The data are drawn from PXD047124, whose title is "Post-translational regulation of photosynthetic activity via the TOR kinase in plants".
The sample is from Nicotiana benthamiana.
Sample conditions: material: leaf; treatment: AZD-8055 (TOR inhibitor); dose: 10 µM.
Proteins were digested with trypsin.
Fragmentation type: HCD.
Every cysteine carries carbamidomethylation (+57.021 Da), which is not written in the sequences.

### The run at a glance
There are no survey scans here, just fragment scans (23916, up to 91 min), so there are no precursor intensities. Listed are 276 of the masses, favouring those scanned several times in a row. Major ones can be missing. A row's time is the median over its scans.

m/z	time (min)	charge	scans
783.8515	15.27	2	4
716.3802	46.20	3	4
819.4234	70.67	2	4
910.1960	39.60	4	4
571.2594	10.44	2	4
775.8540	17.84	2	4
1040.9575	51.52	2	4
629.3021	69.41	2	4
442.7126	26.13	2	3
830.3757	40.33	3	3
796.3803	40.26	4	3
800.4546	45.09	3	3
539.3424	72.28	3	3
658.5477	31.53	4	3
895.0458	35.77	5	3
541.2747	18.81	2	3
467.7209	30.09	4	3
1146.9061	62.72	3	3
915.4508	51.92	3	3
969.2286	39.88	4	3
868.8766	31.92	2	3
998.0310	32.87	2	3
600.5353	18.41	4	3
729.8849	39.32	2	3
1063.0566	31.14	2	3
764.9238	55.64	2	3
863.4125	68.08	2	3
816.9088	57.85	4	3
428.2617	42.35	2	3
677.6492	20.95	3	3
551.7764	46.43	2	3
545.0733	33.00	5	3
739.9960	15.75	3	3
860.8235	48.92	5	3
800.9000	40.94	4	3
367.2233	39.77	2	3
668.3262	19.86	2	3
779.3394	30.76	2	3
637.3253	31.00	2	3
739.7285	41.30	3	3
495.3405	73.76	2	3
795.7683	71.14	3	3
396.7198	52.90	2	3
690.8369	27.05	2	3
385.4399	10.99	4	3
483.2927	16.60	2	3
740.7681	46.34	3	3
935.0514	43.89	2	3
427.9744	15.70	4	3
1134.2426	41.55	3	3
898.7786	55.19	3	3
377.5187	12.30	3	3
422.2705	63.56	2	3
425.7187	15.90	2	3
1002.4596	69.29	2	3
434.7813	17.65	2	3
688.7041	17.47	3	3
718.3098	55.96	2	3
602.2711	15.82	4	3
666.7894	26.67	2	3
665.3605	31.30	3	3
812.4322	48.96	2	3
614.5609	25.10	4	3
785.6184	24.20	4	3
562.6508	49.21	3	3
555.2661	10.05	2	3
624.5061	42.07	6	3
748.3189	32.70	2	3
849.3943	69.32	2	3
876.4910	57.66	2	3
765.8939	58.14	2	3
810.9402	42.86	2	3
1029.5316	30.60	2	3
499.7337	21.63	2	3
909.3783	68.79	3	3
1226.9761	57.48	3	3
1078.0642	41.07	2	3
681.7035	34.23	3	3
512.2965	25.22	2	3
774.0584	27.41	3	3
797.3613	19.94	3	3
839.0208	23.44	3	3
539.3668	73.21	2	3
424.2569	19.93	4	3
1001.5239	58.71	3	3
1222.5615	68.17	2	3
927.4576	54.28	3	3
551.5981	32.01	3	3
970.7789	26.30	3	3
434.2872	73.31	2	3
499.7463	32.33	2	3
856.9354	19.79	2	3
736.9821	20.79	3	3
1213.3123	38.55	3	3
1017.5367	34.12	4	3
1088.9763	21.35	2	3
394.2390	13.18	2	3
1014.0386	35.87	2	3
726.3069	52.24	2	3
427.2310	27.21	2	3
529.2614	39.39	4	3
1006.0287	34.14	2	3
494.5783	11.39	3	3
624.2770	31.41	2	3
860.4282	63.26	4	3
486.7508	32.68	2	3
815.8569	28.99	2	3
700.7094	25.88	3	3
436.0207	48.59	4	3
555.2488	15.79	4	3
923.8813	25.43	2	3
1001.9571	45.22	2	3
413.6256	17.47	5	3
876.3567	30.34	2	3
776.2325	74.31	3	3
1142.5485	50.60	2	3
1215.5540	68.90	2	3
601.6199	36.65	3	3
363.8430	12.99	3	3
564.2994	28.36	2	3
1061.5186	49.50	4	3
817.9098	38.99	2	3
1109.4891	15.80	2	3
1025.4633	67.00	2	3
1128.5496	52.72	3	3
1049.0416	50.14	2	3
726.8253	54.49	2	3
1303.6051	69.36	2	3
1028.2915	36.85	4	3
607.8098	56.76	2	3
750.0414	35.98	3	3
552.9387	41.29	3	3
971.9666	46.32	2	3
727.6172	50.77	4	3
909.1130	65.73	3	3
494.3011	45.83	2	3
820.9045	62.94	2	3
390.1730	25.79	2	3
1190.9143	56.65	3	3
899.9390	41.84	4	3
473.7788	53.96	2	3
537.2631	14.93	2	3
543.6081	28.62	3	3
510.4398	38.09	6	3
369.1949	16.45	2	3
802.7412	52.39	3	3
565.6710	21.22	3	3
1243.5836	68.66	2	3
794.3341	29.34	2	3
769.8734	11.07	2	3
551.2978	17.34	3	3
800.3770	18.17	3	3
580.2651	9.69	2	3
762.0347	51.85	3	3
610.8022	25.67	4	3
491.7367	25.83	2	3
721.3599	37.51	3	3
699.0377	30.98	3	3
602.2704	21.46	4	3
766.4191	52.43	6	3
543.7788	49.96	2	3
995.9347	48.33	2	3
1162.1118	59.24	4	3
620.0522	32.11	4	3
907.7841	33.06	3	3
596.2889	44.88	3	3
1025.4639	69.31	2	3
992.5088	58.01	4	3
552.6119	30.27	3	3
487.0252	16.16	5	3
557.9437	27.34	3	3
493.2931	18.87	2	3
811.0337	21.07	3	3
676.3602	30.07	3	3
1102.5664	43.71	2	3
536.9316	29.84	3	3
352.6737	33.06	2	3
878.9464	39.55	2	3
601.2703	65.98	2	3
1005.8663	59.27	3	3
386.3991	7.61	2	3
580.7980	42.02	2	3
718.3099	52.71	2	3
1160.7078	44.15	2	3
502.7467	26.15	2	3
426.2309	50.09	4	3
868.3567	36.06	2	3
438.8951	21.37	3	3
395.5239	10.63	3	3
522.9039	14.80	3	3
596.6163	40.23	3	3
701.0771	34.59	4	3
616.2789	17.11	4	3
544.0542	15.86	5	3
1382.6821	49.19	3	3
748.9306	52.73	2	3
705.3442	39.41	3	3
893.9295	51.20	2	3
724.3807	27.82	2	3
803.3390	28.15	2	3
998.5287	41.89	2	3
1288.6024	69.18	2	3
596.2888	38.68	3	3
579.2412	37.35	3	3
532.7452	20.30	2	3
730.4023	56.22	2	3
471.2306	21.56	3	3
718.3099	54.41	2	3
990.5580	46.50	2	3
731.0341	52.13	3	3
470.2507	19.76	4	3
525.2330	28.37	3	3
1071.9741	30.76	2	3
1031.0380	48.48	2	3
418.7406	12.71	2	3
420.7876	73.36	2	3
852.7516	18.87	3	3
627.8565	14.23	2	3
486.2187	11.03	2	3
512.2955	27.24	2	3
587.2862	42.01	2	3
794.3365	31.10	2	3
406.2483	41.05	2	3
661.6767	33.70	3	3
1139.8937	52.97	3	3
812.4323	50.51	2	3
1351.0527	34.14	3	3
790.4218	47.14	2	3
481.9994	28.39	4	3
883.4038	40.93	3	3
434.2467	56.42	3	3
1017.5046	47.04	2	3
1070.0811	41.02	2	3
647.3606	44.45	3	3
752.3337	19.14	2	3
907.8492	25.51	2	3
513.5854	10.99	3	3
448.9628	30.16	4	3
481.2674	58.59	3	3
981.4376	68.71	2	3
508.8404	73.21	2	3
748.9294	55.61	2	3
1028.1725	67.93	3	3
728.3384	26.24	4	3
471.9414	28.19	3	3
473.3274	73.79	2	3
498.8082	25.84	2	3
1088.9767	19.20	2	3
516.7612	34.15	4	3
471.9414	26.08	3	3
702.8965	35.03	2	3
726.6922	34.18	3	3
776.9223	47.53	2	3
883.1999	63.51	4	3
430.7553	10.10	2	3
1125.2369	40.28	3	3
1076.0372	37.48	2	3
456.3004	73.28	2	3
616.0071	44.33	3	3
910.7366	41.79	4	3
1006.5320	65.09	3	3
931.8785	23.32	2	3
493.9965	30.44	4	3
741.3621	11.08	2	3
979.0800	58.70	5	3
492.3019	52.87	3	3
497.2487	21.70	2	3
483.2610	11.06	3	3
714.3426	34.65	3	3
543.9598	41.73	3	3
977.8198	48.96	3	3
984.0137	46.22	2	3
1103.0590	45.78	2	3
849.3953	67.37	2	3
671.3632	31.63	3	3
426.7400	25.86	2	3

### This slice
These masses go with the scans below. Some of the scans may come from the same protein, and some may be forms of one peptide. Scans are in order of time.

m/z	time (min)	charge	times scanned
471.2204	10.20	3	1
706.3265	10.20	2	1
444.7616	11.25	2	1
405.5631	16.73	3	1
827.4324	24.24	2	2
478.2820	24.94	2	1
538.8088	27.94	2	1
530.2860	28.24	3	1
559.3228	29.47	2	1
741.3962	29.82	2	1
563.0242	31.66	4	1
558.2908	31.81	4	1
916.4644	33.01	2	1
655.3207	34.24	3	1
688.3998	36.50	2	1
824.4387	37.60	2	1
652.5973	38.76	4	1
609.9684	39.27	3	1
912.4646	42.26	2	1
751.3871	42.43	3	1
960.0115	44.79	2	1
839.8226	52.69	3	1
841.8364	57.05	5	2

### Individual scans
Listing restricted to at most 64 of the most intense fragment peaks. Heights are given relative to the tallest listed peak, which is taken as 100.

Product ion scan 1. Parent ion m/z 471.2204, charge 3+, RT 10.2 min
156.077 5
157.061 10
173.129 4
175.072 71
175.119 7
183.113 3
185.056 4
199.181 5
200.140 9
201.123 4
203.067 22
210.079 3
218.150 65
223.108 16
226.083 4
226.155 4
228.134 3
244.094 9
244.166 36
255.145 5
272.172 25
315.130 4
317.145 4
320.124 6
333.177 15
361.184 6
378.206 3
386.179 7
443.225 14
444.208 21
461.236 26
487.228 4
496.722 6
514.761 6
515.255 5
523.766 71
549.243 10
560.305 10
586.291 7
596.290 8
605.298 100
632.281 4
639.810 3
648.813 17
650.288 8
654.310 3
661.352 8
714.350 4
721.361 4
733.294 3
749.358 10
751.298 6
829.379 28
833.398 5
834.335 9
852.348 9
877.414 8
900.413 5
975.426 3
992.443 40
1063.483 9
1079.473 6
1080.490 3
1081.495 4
Proposed sequence: DSYGRGDTVQDAK 0.99
Source protein: Coatomer subunit alpha-1-like (LOC107817576, A0AC58RYI8, Nicotiana tabacum)
Marked peaks:
mz,ion
175.072,a2
185.056,b2-H2O
200.140,y2-H2O
201.123,y2-NH3
203.067,b2
218.150,y2
228.134,internal-VQ
244.094,internal-QD
315.130,internal-QDA
333.177,y3
386.179,internal-GRGD
443.225,y4-H2O
444.208,y4-NH3
461.236,y4
514.761,y10-H2O++
515.255,y10-NH3++
523.766,y10++
560.305,y5
596.290,y11-H2O++
605.298,y11++
639.810,y12-H2O++
648.813,y12++
661.352,y6
733.294,b7-H2O
751.298,b7
833.398,y8
834.335,b8-H2O
852.348,b8
1079.473,b10

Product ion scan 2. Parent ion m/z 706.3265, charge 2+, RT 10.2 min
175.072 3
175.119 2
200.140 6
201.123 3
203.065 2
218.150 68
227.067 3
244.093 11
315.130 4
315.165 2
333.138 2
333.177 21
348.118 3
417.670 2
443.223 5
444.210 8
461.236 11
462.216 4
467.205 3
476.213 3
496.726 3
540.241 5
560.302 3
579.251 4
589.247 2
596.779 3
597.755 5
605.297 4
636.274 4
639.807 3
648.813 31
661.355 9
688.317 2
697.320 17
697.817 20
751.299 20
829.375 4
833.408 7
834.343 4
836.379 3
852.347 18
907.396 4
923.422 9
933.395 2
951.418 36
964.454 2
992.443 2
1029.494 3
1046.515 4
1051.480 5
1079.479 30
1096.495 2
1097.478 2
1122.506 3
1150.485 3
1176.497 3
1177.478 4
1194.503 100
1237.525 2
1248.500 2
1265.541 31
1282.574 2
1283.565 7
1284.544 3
The same neutral mass as scan 1, in a different charge state and at about the same time. Shared peaks include that scan's y2, y3, y4, y5, y6, y8, y11++ and y12++.
Proposed sequence: DSYGRGDTVQDAK 0.99
Source protein: Coatomer subunit alpha-1-like (LOC107817576, A0AC58RYI8, Nicotiana tabacum)
Marked peaks:
mz,ion
175.072,a2
200.140,y2-H2O
201.123,y2-NH3
203.065,b2
218.150,y2
244.093,internal-QD
315.130,internal-QDA
315.165,y3-H2O
333.177,y3
348.118,b3-H2O
417.670,b8-H2O++
443.223,y4-H2O
444.210,y4-NH3
461.236,y4
467.205,b9-H2O++
476.213,b9++
540.241,b10++
560.302,y5
579.251,b5
589.247,b11-NH3++
596.779,y11-NH3++
597.755,b11++
605.297,y11++
636.274,b6
639.807,y12-H2O++
648.813,y12++
661.355,y6
697.320,p-H2O++
697.817,p-NH3++
751.299,b7
833.408,y8
834.343,b8-H2O
852.347,b8
923.422,a9
951.418,b9
1029.494,y10-NH3
1046.515,y10
1051.480,a10
1079.479,b10
1176.497,b11-H2O
1177.478,b11-NH3
1194.503,b11
1265.541,b12

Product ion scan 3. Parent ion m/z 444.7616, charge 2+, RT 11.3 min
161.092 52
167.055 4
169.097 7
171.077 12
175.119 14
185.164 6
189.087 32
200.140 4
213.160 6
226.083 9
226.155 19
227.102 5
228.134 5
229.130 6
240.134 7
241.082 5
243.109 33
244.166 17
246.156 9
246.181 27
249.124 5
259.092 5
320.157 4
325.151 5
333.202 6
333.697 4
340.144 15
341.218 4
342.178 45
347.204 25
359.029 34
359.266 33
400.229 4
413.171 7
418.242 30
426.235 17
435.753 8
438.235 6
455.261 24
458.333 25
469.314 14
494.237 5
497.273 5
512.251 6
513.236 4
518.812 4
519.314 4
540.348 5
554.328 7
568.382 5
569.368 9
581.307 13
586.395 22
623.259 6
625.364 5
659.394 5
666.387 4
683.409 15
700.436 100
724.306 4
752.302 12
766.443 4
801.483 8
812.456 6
Proposed sequence: STNQVLVK 0.99
Source protein: Coatomer subunit alpha-1-like (LOC107817576, A0AC58RYI8, Nicotiana tabacum)
Marked peaks:
mz,ion
161.092,a2
171.077,b2-H2O
185.164,internal-VL-CO
189.087,b2
200.140,internal-QV-CO
213.160,internal-VL
228.134,internal-QV
243.109,internal-NQ
246.181,y2
341.218,internal-QVL
342.178,internal-NQV
359.266,y3
435.753,p-H2O++
455.261,internal-NQVL
458.333,y4
512.251,b5-H2O
513.236,b5-NH3
569.368,y5-NH3
586.395,y5
683.409,y6-NH3
700.436,y6
801.483,y7
Further peaks fit a co-eluting peptide: MAHPEGEYATAR (3+), giving y1 175.119, y2 246.156, b3 340.144, y3 347.204, y4 418.242, y5 581.307, b6 623.259, b7 752.302

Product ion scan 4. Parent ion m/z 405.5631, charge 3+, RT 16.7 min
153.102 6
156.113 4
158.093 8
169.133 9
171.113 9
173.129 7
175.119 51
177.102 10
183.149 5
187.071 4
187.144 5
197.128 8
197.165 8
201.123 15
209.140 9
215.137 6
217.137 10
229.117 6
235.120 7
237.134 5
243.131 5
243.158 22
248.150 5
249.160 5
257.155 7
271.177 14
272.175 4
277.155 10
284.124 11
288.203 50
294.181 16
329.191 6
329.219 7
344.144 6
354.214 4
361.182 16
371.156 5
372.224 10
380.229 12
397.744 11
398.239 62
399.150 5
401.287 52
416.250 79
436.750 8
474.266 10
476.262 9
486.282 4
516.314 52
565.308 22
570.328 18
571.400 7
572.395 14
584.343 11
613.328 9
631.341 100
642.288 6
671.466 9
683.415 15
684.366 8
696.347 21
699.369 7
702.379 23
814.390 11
Proposed sequence: KTVSPADDILR 0.99
Source protein: Coatomer subunit alpha-1-like (LOC107817576, A0AC58RYI8, Nicotiana tabacum)
Marked peaks:
mz,ion
158.093,y1-NH3
173.129,internal-TV-CO
175.119,y1
187.071,internal-AD
201.123,internal-TV
229.117,internal-DI
248.150,b5-H2O++
257.155,b5++
271.177,y2-NH3
284.124,internal-PAD
288.203,y2
329.219,b3
344.144,internal-DDI
371.156,internal-SPAD
398.239,b4-H2O
399.150,internal-PADD
401.287,y3
416.250,b4
516.314,y4
584.343,b6
613.328,y5-H2O
631.341,y5
684.366,y6-H2O
699.369,b7
702.379,y6
814.390,b8

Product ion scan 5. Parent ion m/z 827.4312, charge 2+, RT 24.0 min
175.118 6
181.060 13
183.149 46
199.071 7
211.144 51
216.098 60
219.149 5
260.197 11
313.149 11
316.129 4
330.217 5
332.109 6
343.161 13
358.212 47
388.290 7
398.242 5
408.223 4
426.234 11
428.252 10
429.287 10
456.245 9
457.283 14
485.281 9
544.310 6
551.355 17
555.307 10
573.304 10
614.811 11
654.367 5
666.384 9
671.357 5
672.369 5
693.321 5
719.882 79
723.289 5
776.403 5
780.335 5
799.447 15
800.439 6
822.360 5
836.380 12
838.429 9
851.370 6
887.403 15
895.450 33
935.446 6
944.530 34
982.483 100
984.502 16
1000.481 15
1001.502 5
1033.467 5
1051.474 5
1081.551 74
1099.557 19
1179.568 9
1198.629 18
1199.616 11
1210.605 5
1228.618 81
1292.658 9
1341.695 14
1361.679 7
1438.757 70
Proposed sequence: SQPLFVSGGDDYKIK 0.99
Source protein: Coatomer subunit alpha-1-like (LOC107817576, A0AC58RYI8, Nicotiana tabacum)
Marked peaks:
mz,ion
183.149,internal-PL-CO
199.071,b2-NH3
211.144,internal-PL
216.098,b2
260.197,y2
313.149,b3
358.212,internal-PLF
388.290,y3
398.242,a4
408.223,b4-H2O
426.234,b4
457.283,internal-PLFV
544.310,internal-PLFVS
551.355,y4
573.304,b5
614.811,y11++
654.367,b6-H2O
666.384,y5
671.357,y12++
672.369,b6
719.882,y13++
838.429,y7
895.450,y8
982.483,y9
1081.551,y10
1210.605,y11-H2O
1228.618,y11
1341.695,y12
1438.757,y13

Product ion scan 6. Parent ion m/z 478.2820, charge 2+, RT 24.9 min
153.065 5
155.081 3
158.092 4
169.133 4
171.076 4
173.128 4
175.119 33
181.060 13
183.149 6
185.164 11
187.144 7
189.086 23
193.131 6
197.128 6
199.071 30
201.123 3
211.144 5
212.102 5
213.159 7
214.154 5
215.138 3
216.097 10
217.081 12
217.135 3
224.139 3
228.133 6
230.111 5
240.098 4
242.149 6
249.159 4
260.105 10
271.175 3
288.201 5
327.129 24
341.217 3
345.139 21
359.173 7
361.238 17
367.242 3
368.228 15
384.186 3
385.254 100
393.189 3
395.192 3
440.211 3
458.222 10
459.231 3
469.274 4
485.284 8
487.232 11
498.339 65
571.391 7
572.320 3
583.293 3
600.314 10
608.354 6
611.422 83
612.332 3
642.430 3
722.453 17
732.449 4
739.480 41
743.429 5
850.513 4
Proposed sequence: DTQLIPIR 0.99
Source protein: Coatomer subunit alpha-1-like (LOC107817576, A0AC58RYI8, Nicotiana tabacum)
Marked peaks:
mz,ion
158.092,y1-NH3
175.119,y1
183.149,internal-IP-CO
189.086,a2
199.071,b2-H2O
211.144,internal-IP
212.102,internal-TQ-H2O
214.154,internal-QL-CO
217.081,b2
230.111,internal-TQ
242.149,internal-QL
271.175,y2-NH3
288.201,y2
327.129,b3-H2O
345.139,b3
367.242,y3-H2O
368.228,y3-NH3
385.254,y3
440.211,b4-H2O
458.222,b4
469.274,p-H2O++
498.339,y4
611.422,y5
722.453,y6-NH3
739.480,y6

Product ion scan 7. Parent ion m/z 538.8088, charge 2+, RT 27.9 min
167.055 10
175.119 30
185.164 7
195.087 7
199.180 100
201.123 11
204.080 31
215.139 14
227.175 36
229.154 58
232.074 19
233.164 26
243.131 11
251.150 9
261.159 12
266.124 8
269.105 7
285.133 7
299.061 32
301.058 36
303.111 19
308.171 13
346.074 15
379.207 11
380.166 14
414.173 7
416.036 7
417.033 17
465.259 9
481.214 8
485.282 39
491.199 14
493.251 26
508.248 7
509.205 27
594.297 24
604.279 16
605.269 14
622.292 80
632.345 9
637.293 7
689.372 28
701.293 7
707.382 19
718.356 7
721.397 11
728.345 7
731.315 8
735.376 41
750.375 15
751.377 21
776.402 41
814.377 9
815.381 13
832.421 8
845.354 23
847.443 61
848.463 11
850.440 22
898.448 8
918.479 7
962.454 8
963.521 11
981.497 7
Proposed sequence: ILENAGHLPL 0.99
Source protein: Coatomer subunit alpha-1-like (LOC107817576, A0AC58RYI8, Nicotiana tabacum)
Marked peaks:
mz,ion
199.180,a2
227.175,b2
229.154,y2
266.124,internal-AGH
308.171,internal-GHL
379.207,internal-AGHL
380.166,internal-NAGH
707.382,a7
718.356,b7-NH3
721.397,y7
735.376,b7
832.421,y8-H2O
848.463,b8
850.440,y8
963.521,y9

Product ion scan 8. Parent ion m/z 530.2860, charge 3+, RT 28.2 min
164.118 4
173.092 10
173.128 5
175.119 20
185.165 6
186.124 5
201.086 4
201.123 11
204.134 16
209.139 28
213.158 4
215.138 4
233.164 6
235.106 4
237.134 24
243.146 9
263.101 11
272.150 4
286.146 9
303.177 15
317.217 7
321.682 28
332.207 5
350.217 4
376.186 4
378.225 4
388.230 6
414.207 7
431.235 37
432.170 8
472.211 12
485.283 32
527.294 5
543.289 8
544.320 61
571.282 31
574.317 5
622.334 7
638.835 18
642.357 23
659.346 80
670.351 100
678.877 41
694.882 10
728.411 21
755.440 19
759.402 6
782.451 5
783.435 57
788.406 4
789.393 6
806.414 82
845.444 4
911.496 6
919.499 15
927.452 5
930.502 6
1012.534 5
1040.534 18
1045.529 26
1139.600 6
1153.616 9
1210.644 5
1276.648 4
Proposed sequence: AEDRVVIFDLQQR 0.99
Source protein: Coatomer subunit alpha-1-like (LOC107817576, A0AC58RYI8, Nicotiana tabacum)
Marked peaks:
mz,ion
173.092,a2
175.119,y1
185.165,internal-VI-CO
201.086,b2
213.158,internal-VI
235.106,internal-FD-CO
263.101,internal-FD
286.146,b5++
303.177,y2
376.186,internal-IFD
414.207,y3-NH3
431.235,y3
472.211,b4
527.294,y4-NH3
543.289,a5
544.320,y4
571.282,b5
642.357,a6
659.346,y5
670.351,b6
694.882,y11++
755.440,a7
759.402,y12++
783.435,b7
788.406,y6-H2O
789.393,y6-NH3
806.414,y6
919.499,y7
930.502,b8
1045.529,b9

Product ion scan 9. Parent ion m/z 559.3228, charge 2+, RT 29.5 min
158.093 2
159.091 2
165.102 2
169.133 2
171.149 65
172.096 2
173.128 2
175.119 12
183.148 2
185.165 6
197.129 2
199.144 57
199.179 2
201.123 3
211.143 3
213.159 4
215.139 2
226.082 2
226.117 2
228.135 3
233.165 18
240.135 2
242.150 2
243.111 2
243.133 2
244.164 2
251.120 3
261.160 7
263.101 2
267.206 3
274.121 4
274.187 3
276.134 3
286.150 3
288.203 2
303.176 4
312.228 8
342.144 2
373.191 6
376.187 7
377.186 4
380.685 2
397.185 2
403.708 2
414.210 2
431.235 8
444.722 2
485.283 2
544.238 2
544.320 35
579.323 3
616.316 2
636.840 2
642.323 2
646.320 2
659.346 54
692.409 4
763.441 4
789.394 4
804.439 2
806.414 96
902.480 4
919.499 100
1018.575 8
Relative to scan 8, this peptide measures about 471.21 Da lighter. Shared peaks include scan 8's y1, y2, y3, y4, y5, y6 and y7. Shifted by that mass: that scan's b6 to 199.144 (b2 here), b7 to 312.228 (b3 here).
Proposed sequence: VVIFDLQQR 0.99
Source protein: Coatomer subunit alpha-1-like (LOC107817576, A0AC58RYI8, Nicotiana tabacum)
Marked peaks:
mz,ion
158.093,y1-NH3
171.149,a2
175.119,y1
185.165,internal-VI-CO
199.144,b2
213.159,internal-VI
233.165,internal-IF-CO
242.150,internal-LQ
261.160,internal-IF
263.101,internal-FD
286.150,y2-NH3
303.176,y2
312.228,b3
376.187,internal-IFD
403.708,y6++
414.210,y3-NH3
431.235,y3
544.320,y4
642.323,y5-NH3
659.346,y5
789.394,y6-NH3
806.414,y6
902.480,y7-NH3
919.499,y7
1018.575,y8

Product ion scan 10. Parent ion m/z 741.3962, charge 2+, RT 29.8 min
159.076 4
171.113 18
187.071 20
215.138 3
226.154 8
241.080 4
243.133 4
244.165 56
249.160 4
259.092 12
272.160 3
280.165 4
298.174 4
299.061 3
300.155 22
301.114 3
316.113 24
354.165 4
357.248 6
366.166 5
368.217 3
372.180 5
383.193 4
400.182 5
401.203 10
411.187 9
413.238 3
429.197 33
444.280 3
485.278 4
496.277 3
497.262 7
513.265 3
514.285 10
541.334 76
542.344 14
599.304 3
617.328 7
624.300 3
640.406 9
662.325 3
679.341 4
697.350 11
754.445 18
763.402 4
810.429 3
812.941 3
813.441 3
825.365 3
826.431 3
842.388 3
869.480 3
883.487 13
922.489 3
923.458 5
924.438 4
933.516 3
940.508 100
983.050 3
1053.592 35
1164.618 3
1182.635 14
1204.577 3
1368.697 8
Proposed sequence: LAEELGDNVPSLPK 0.98
Source protein: Coatomer subunit alpha-1-like (LOC107817576, A0AC58RYI8, Nicotiana tabacum)
Marked peaks:
mz,ion
226.154,y2-H2O
244.165,y2
280.165,internal-PSL-H2O
298.174,internal-PSL
300.155,internal-ELG
357.248,y3
400.182,internal-LGDN
429.197,internal-EELG
444.280,y4
541.334,y5
640.406,y6
754.445,y7
825.365,b8-NH3
842.388,b8
924.438,b9-NH3
1368.697,y13

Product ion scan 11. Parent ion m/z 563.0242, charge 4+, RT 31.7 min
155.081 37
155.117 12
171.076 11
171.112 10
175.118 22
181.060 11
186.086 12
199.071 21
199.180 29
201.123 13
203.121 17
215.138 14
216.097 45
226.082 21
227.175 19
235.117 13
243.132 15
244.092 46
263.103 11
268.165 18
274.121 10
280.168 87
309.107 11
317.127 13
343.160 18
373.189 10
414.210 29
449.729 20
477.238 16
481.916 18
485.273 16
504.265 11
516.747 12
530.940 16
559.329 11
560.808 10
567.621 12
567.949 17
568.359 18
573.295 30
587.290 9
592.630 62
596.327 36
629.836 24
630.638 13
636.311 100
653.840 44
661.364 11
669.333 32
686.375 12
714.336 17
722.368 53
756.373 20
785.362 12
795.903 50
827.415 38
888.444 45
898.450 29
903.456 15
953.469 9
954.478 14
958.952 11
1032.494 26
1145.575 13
Proposed sequence: NEVMGQFHDALYLGDVRER 0.99
Source protein: Coatomer subunit alpha-1-like (LOC107817576, A0AC58RYI8, Nicotiana tabacum)
Marked peaks:
mz,ion
171.112,internal-LG
175.118,y1
186.086,internal-GQ
216.097,a2
226.082,b2-H2O
244.092,b2
280.168,y4++
317.127,internal-MGQ
343.160,b3
481.916,y12+++
504.265,y8++
530.940,y13+++
559.329,y4
560.808,y9++
592.630,y15+++
596.327,y10++
636.311,y16+++
653.840,y11++
669.333,y17+++
722.368,y12++
795.903,y13++
888.444,y15++

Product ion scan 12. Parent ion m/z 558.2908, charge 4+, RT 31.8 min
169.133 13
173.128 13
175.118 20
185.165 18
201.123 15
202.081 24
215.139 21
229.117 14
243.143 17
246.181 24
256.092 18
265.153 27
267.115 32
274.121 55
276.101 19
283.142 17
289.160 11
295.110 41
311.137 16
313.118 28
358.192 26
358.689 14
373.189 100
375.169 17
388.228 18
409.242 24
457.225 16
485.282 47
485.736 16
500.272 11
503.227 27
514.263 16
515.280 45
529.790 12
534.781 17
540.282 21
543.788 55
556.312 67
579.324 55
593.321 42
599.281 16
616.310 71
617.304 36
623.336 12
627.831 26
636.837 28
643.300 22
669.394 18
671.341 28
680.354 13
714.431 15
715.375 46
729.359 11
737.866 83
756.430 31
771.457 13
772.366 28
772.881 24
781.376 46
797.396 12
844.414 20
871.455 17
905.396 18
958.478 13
Proposed sequence: LERERPAFSVSSDSLFYVK 0.99
Source protein: Coatomer subunit alpha-1-like (LOC107817576, A0AC58RYI8, Nicotiana tabacum)
Marked peaks:
mz,ion
173.128,internal-SL-CO
201.123,internal-SL
215.139,a2
246.181,y2
283.142,internal-FY-CO
311.137,internal-FY
409.242,y3
500.272,b8++
514.263,y9-H2O++
534.781,b9-H2O++
543.788,b9++
556.312,y4
593.321,b10++
616.310,y11++
627.831,b11-H2O++
636.837,b11++
669.394,y5
671.341,b12-H2O++
680.354,b12++
729.359,b13-NH3++
737.866,b13++
756.430,y6
781.376,b14++
871.455,y7
958.478,y8

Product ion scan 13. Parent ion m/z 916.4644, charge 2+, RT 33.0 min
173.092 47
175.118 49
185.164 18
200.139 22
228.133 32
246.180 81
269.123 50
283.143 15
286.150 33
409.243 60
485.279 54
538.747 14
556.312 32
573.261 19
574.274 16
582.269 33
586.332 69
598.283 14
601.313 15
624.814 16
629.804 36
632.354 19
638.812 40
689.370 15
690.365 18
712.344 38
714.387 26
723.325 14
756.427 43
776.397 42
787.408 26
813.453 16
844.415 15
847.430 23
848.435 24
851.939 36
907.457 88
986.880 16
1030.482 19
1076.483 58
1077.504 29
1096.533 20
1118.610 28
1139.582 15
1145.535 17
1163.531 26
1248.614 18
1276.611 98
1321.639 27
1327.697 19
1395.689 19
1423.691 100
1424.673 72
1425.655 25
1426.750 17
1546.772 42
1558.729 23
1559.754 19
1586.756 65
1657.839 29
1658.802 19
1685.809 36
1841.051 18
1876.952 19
Relative to scan 12, the neutral mass is about 398.22 Da lighter. The peaks in common include scan 12's y2, y3, y4 and y6. Moved by the same mass, divided by the ion's charge: scan 12's b13++ to 538.747 (b10++ here), b14++ to 582.269 (b11++ here).
Proposed sequence: ERPAFSVSSDSLFYVK 0.99
Source protein: Coatomer subunit alpha-1-like (LOC107817576, A0AC58RYI8, Nicotiana tabacum)
Marked peaks:
mz,ion
246.180,y2
269.123,b2-NH3
286.150,b2
409.243,y3
538.747,b10++
556.312,y4
573.261,b11-H2O++
582.269,b11++
601.313,b5
629.804,b12-H2O++
638.812,b12++
712.344,b13++
756.427,y6
787.408,b7
851.939,y15++
907.457,p-H2O++
1163.531,b11
1248.614,a12
1276.611,b12
1395.689,a13
1423.691,b13
1546.772,y14
1586.756,b14
1685.809,b15

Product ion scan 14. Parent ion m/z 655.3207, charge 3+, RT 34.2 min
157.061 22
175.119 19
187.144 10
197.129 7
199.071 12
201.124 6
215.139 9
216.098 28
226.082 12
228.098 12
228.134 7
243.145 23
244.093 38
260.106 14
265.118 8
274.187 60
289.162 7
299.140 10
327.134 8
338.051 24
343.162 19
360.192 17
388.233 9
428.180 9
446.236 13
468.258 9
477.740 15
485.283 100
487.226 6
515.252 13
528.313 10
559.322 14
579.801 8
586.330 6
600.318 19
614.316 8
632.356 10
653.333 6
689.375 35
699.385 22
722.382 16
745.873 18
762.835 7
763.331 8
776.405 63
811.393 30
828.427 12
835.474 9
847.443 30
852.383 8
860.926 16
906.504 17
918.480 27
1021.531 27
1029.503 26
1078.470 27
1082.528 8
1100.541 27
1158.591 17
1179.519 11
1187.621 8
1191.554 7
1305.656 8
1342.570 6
Compared with scan 11, the neutral mass is about 285.13 Da lighter. Shared peaks include that scan's b2, b3 and y1. Shifted by that mass, divided by the ion's charge: that scan's y12++ to 579.801 (y10++ here), y13++ to 653.333 (y11++ here), y15++ to 745.873 (y13++ here).
Proposed sequence: NEVMGQFHDALYLGDVR 0.90
Source protein: Coatomer subunit alpha-1-like (LOC107817576, A0AC58RYI8, Nicotiana tabacum)
Marked peaks:
mz,ion
175.119,y1
216.098,a2
226.082,b2-H2O
244.093,b2
274.187,y2
343.162,b3
446.236,y4
559.322,y5
579.801,y10++
653.333,y11++
722.382,y6
745.873,y13++
811.393,y14++
835.474,y7
860.926,y15++
906.504,y8
1021.531,y9
1158.591,y10
1305.656,y11

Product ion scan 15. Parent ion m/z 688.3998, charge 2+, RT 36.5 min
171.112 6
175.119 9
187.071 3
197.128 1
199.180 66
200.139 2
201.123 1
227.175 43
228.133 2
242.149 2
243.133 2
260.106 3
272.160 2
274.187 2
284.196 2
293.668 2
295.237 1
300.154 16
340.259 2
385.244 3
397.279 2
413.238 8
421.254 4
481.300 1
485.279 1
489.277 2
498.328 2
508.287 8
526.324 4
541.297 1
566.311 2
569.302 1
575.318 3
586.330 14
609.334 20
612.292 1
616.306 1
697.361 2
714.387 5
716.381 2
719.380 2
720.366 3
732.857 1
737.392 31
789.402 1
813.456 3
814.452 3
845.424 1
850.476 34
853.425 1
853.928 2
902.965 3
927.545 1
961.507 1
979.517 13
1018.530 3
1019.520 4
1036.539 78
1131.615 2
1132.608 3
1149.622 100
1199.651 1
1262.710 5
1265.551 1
Proposed sequence: IILGELQTSFVR 0.99
Source protein: Coatomer subunit alpha-1-like (LOC107817576, A0AC58RYI8, Nicotiana tabacum)
Marked peaks:
mz,ion
171.112,internal-LG
175.119,y1
187.071,internal-GE
199.180,a2
227.175,b2
242.149,internal-LQ
243.133,internal-EL
274.187,y2
284.196,internal-ILG
300.154,internal-LGE
340.259,b3
397.279,b4
413.238,internal-ILGE
421.254,y3
498.328,a5
508.287,y4
526.324,b5
566.311,y10-H2O++
575.318,y10++
609.334,y5
719.380,y6-H2O
720.366,y6-NH3
737.392,y6
850.476,y7
961.507,y8-H2O
979.517,y8
1018.530,y9-H2O
1019.520,y9-NH3
1036.539,y9
1131.615,y10-H2O
1149.622,y10
1262.710,y11

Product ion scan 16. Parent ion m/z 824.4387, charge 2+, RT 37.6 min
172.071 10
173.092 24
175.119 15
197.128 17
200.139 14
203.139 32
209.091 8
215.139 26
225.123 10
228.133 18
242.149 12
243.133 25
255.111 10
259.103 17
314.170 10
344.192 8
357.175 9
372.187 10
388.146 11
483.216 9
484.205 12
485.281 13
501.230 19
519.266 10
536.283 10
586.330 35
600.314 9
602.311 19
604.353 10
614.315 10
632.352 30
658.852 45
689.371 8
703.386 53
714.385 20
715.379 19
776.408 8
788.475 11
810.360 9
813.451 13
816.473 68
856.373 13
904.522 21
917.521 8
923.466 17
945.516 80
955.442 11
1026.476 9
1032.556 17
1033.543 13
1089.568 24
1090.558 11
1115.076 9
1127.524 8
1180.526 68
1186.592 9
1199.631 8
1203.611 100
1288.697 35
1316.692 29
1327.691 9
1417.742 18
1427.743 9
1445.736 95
Proposed sequence: TRFNLALESGNIEIA 0.99
Source protein: Coatomer subunit alpha-1-like (LOC107817576, A0AC58RYI8, Nicotiana tabacum)
Marked peaks:
mz,ion
172.071,internal-GN
200.139,internal-NL-CO
203.139,y2
215.139,internal-LE-CO
225.123,internal-LE-H2O
228.133,internal-NL
243.133,internal-LE
259.103,internal-SGN
314.170,y3-H2O
357.175,internal-NIE
372.187,internal-SGNI
388.146,internal-ESGN
519.266,b4
536.283,b10-H2O++
602.311,b11++
604.353,a5
632.352,b5
658.852,b12++
703.386,b6
788.475,a7
816.473,b7
917.521,a8
945.516,b8
1032.556,b9
1089.568,b10
1186.592,b11-NH3
1203.611,b11
1288.697,a12
1316.692,b12
1417.742,a13
1445.736,b13

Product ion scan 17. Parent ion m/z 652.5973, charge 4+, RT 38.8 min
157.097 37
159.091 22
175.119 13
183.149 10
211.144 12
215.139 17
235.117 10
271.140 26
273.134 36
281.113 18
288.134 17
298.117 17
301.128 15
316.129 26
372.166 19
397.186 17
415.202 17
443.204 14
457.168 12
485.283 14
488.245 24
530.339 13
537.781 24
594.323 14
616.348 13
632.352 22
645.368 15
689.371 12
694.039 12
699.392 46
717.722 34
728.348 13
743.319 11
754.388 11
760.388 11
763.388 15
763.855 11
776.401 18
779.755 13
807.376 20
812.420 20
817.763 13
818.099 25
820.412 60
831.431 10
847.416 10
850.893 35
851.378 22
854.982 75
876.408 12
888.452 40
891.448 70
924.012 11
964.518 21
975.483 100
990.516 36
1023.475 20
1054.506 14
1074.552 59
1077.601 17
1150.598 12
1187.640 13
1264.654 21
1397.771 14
Proposed sequence: GVNWASFHPTLPLIVSGADDRQVK 0.99
Source protein: Coatomer subunit alpha-1-like (LOC107817576, A0AC58RYI8, Nicotiana tabacum)
Marked peaks:
mz,ion
157.097,b2
159.091,imm W
183.149,internal-LP-CO
211.144,internal-LP
215.139,internal-TL
235.117,internal-HP
271.140,b3
273.134,internal-NW-CO
301.128,internal-NW
372.166,internal-NWA
443.204,internal-ASFH
488.245,y9++
530.339,y4
537.781,y10++
594.323,y11++
645.368,y5
694.039,y19+++
699.392,y13++
717.722,y20+++
760.388,y6
779.755,y21+++
817.763,y22+++
818.099,y22+++ isotope
831.431,y7
854.982,y16++
888.452,y8
975.483,y9
1074.552,y10
1187.640,y11
1397.771,y13

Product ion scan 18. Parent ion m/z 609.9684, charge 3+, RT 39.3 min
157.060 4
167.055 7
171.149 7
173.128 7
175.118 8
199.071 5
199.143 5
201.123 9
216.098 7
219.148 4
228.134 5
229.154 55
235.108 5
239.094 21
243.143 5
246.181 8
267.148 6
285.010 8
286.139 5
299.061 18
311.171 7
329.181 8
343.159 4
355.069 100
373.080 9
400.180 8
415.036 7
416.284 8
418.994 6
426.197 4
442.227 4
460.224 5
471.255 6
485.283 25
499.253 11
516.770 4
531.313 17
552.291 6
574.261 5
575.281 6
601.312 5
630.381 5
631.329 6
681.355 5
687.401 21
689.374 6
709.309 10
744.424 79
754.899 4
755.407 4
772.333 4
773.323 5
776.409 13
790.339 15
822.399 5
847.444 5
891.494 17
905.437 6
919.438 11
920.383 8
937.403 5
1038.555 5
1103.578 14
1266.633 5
Proposed sequence: LSQMNTDFFGGVDAVVK 0.99
Source protein: Coatomer subunit alpha-1-like (LOC107817576, A0AC58RYI8, Nicotiana tabacum)
Marked peaks:
mz,ion
171.149,internal-VV-CO
173.128,y3++
199.143,internal-VV
201.123,b2
216.098,internal-SQ
229.154,y2-NH3
246.181,y2
286.139,internal-VDA
311.171,b3-H2O
329.181,b3
343.159,internal-GVDA
416.284,y4
460.224,b4
531.313,y5
574.261,b5
630.381,y6
687.401,y7
744.424,y8
772.333,b7-H2O
790.339,b7
891.494,y9
920.383,b8-NH3
937.403,b8
1038.555,y10

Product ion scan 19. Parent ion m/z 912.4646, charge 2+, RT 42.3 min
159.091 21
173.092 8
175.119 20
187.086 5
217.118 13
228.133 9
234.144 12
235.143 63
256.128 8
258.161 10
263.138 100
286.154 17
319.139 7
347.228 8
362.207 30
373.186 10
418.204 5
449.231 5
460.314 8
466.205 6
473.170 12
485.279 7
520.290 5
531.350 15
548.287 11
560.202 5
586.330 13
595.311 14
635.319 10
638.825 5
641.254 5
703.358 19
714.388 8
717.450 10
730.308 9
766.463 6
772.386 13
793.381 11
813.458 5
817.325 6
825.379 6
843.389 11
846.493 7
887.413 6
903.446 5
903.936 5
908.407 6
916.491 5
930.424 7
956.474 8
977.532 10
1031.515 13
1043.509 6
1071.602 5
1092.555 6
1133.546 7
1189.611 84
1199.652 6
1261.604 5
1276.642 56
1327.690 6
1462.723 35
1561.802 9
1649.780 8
Proposed sequence: YVVWSPDMESVALLSK 0.99
Source protein: Coatomer subunit alpha-1-like (LOC107817576, A0AC58RYI8, Nicotiana tabacum)
Marked peaks:
mz,ion
159.091,imm W
217.118,y2-NH3
234.144,y2
235.143,a2
258.161,internal-VW-CO
263.138,b2
286.154,internal-VW
347.228,y3
362.207,b3
373.186,internal-VWS
460.314,y4
473.170,internal-PDME
520.290,a4
531.350,y5
548.287,b4
560.202,internal-PDMES
595.311,y11++
635.319,b5
638.825,y12++
717.450,y7
846.493,y8
977.532,y9
1092.555,y10
1189.611,y11
1276.642,y12
1462.723,y13
1561.802,y14

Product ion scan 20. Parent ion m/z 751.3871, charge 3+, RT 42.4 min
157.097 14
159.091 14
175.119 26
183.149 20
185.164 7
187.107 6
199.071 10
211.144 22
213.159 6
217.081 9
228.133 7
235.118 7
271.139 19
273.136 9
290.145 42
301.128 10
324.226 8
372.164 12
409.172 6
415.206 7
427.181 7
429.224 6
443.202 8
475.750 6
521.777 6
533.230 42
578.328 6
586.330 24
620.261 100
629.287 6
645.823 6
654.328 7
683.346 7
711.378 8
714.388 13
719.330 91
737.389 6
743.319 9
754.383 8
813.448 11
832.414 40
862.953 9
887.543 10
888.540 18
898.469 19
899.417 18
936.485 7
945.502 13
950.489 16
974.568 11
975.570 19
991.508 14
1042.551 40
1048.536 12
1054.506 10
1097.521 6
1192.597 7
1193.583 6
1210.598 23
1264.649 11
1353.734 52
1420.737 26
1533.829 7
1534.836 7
Relative to scan 17, the neutral mass is about 355.22 Da lighter. The peaks in common include scan 17's b2 and b3. Moved by the same mass: that scan's y4 to 175.119 (y1 here), y5 to 290.145 (y2 here), y8 to 533.230 (y5 here), y9 to 620.261 (y6 here), y10 to 719.330 (y7 here).
Proposed sequence: GVNWASFHPTLPLIVSGADDR 0.99
Source protein: Coatomer subunit alpha-1-like (LOC107817576, A0AC58RYI8, Nicotiana tabacum)
Marked peaks:
mz,ion
157.097,b2
159.091,imm W
175.119,y1
183.149,internal-LP-CO
185.164,internal-IV-CO
187.107,internal-VS
211.144,internal-LP
213.159,internal-IV
235.118,internal-HP
271.139,b3
273.136,internal-NW-CO
290.145,y2
301.128,internal-NW
324.226,internal-LPL
372.164,internal-NWA
443.202,internal-ASFH
521.777,y10++
533.230,y5
620.261,y6
654.328,b12++
719.330,y7
737.389,y14-NH3++
832.414,y8
862.953,y16++
898.469,y17++
899.417,b8
945.502,y9
991.508,y18++
1042.551,y10
1048.536,y19++
1097.521,b10
1192.597,b11-H2O
1210.598,b11
1353.734,y13
1420.737,b13
1533.829,b14
1534.836,b14 isotope

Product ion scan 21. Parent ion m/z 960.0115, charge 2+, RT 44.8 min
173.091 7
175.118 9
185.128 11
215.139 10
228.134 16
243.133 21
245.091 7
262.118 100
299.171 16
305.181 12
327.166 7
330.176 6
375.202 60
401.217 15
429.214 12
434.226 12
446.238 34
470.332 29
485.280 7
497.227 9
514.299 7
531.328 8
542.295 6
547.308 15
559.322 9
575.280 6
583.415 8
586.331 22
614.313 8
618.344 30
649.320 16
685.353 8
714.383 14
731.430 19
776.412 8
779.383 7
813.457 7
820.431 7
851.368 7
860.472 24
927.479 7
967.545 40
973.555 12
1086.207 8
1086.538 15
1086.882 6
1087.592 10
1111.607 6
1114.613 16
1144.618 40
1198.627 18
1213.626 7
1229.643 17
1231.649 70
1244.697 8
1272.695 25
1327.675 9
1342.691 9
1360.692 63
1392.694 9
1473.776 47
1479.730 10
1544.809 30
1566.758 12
Proposed sequence: FNLALESGNIEIALESAK 0.99
Source protein: Coatomer subunit alpha-1-like (LOC107817576, A0AC58RYI8, Nicotiana tabacum)
Marked peaks:
mz,ion
185.128,internal-LA
215.139,internal-LE-CO
228.134,internal-NL
243.133,internal-LE
245.091,b2-NH3
262.118,b2
299.171,internal-NLA
305.181,y3
375.202,b3
429.214,b4-NH3
434.226,y4
446.238,b4
531.328,a5
542.295,b5-NH3
547.308,y5
559.322,b5
618.344,y6
731.430,y7
860.472,y8
973.555,y9
1087.592,y10
1144.618,y11
1231.649,y12
1342.691,y13-H2O
1360.692,y13
1473.776,y14
1544.809,y15

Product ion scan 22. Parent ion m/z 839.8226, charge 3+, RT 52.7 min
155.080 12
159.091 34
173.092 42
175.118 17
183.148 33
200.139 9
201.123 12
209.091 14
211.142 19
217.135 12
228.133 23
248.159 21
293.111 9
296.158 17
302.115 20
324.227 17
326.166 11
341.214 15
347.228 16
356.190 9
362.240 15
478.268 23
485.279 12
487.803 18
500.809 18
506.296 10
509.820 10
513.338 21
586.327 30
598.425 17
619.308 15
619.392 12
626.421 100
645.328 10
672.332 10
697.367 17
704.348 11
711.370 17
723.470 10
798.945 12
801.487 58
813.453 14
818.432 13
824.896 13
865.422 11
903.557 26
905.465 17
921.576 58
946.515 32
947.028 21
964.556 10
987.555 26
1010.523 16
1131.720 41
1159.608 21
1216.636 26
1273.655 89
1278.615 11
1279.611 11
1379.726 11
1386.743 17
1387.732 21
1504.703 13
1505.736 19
Proposed sequence: KASLLLPPTPILGGGDWPLLMVTK 0.99
Source protein: Coatomer subunit alpha-1-like (LOC107817576, A0AC58RYI8, Nicotiana tabacum)
Marked peaks:
mz,ion
159.091,imm W
183.148,internal-LP-CO
200.139,b2
201.123,internal-SL
211.142,internal-LP
228.133,internal-LGG
248.159,y2
296.158,internal-PPT
302.115,internal-DW
324.227,internal-LLP
347.228,y3
362.240,b7++
478.268,y4
485.279,y8-H2O++
500.809,b10-H2O++
506.296,internal-PPTPI
509.820,b10++
513.338,b5
598.425,a6
626.421,b6
723.470,b7
798.945,y15++
801.487,y7
903.557,b9-H2O
921.576,b9
946.515,y18++
987.555,y8
1131.720,b11
1159.608,y10
1216.636,y11
1273.655,y12
1386.743,y13

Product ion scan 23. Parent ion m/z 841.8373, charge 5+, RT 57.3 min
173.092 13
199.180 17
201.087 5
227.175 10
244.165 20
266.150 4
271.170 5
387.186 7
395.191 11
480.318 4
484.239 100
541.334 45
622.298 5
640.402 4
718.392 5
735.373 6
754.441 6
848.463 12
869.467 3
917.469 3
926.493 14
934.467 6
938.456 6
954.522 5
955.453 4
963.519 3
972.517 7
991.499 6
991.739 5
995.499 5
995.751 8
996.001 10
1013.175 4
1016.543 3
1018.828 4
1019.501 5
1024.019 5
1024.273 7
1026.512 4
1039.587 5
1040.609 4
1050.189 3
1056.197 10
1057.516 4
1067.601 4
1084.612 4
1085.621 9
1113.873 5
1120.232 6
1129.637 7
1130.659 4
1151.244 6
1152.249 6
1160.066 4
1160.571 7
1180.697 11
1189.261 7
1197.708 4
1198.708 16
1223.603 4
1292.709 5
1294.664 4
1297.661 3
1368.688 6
Against scan 10, the neutral mass is about 2723.37 Da heavier. Shared peaks include that scan's y2, y5, y6, y7 and y13.
Proposed sequence: ILENAGHLPLAYITATAHGLNDTAEHLAEELGDNVPSLPK 0.90
Source protein: Coatomer subunit alpha-1-like (LOC107817576, A0AC58RYI8, Nicotiana tabacum)
Marked peaks:
mz,ion
199.180,a2
227.175,b2
244.165,y2
271.170,y5++
541.334,y5
640.402,y6
735.373,b7
754.441,y7
848.463,b8
869.467,y8
926.493,y9
963.519,b19-H2O++
972.517,b19++
1013.175,b29+++
1039.587,y10
1056.197,b30+++
1129.637,b11
1151.244,b33+++
1160.066,y22++
1160.571,y22++ isotope
1189.261,b34+++
1292.709,b12
1297.661,y12
1368.688,y13

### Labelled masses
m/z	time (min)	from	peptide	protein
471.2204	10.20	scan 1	DSYGRGDTVQDAK	Coatomer subunit alpha-1-like (A0AC58RYI8)
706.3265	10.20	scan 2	DSYGRGDTVQDAK	Coatomer subunit alpha-1-like (A0AC58RYI8)
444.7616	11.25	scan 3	STNQVLVK	Coatomer subunit alpha-1-like (A0AC58RYI8)
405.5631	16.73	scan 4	KTVSPADDILR	Coatomer subunit alpha-1-like (A0AC58RYI8)
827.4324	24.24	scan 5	SQPLFVSGGDDYKIK	Coatomer subunit alpha-1-like (A0AC58RYI8)
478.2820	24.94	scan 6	DTQLIPIR	Coatomer subunit alpha-1-like (A0AC58RYI8)
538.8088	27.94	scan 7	ILENAGHLPL	Coatomer subunit alpha-1-like (A0AC58RYI8)
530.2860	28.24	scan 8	AEDRVVIFDLQQR	Coatomer subunit alpha-1-like (A0AC58RYI8)
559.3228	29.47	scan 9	VVIFDLQQR	Coatomer subunit alpha-1-like (A0AC58RYI8)
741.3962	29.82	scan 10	LAEELGDNVPSLPK	Coatomer subunit alpha-1-like (A0AC58RYI8)
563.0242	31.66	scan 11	NEVMGQFHDALYLGDVRER	Coatomer subunit alpha-1-like (A0AC58RYI8)
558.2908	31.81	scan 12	LERERPAFSVSSDSLFYVK	Coatomer subunit alpha-1-like (A0AC58RYI8)
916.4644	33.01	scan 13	ERPAFSVSSDSLFYVK	Coatomer subunit alpha-1-like (A0AC58RYI8)
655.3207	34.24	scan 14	NEVMGQFHDALYLGDVR	Coatomer subunit alpha-1-like (A0AC58RYI8)
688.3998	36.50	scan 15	IILGELQTSFVR	Coatomer subunit alpha-1-like (A0AC58RYI8)
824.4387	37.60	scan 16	TRFNLALESGNIEIA	Coatomer subunit alpha-1-like (A0AC58RYI8)
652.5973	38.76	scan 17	GVNWASFHPTLPLIVSGADDRQVK	Coatomer subunit alpha-1-like (A0AC58RYI8)
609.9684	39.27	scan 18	LSQMNTDFFGGVDAVVK	Coatomer subunit alpha-1-like (A0AC58RYI8)
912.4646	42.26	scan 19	YVVWSPDMESVALLSK	Coatomer subunit alpha-1-like (A0AC58RYI8)
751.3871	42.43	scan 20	GVNWASFHPTLPLIVSGADDR	Coatomer subunit alpha-1-like (A0AC58RYI8)
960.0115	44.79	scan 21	FNLALESGNIEIALESAK	Coatomer subunit alpha-1-like (A0AC58RYI8)
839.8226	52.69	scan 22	KASLLLPPTPILGGGDWPLLMVTK	Coatomer subunit alpha-1-like (A0AC58RYI8)
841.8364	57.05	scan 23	ILENAGHLPLAYITATAHGLNDTAEHLAEELGDNVPSLPK	Coatomer subunit alpha-1-like (A0AC58RYI8)

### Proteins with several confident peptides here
- Scans 1, 2, 3, 4, 5, 6, 7, 8, 9, 10, 11, 12, 13, 14, 15, 16, 17, 18, 19, 20, 21, 22 and 23: 22 peptides of Coatomer subunit alpha-1-like (LOC107817576, A0AC58RYI8, Nicotiana tabacum). These scans cover residues 62-76, 170-197, 206-229, 318-336, 350-357, 399-411, 432-439, 470-510, 649-668, 729-747, 750-789 and 792-815 of its 1219 residues.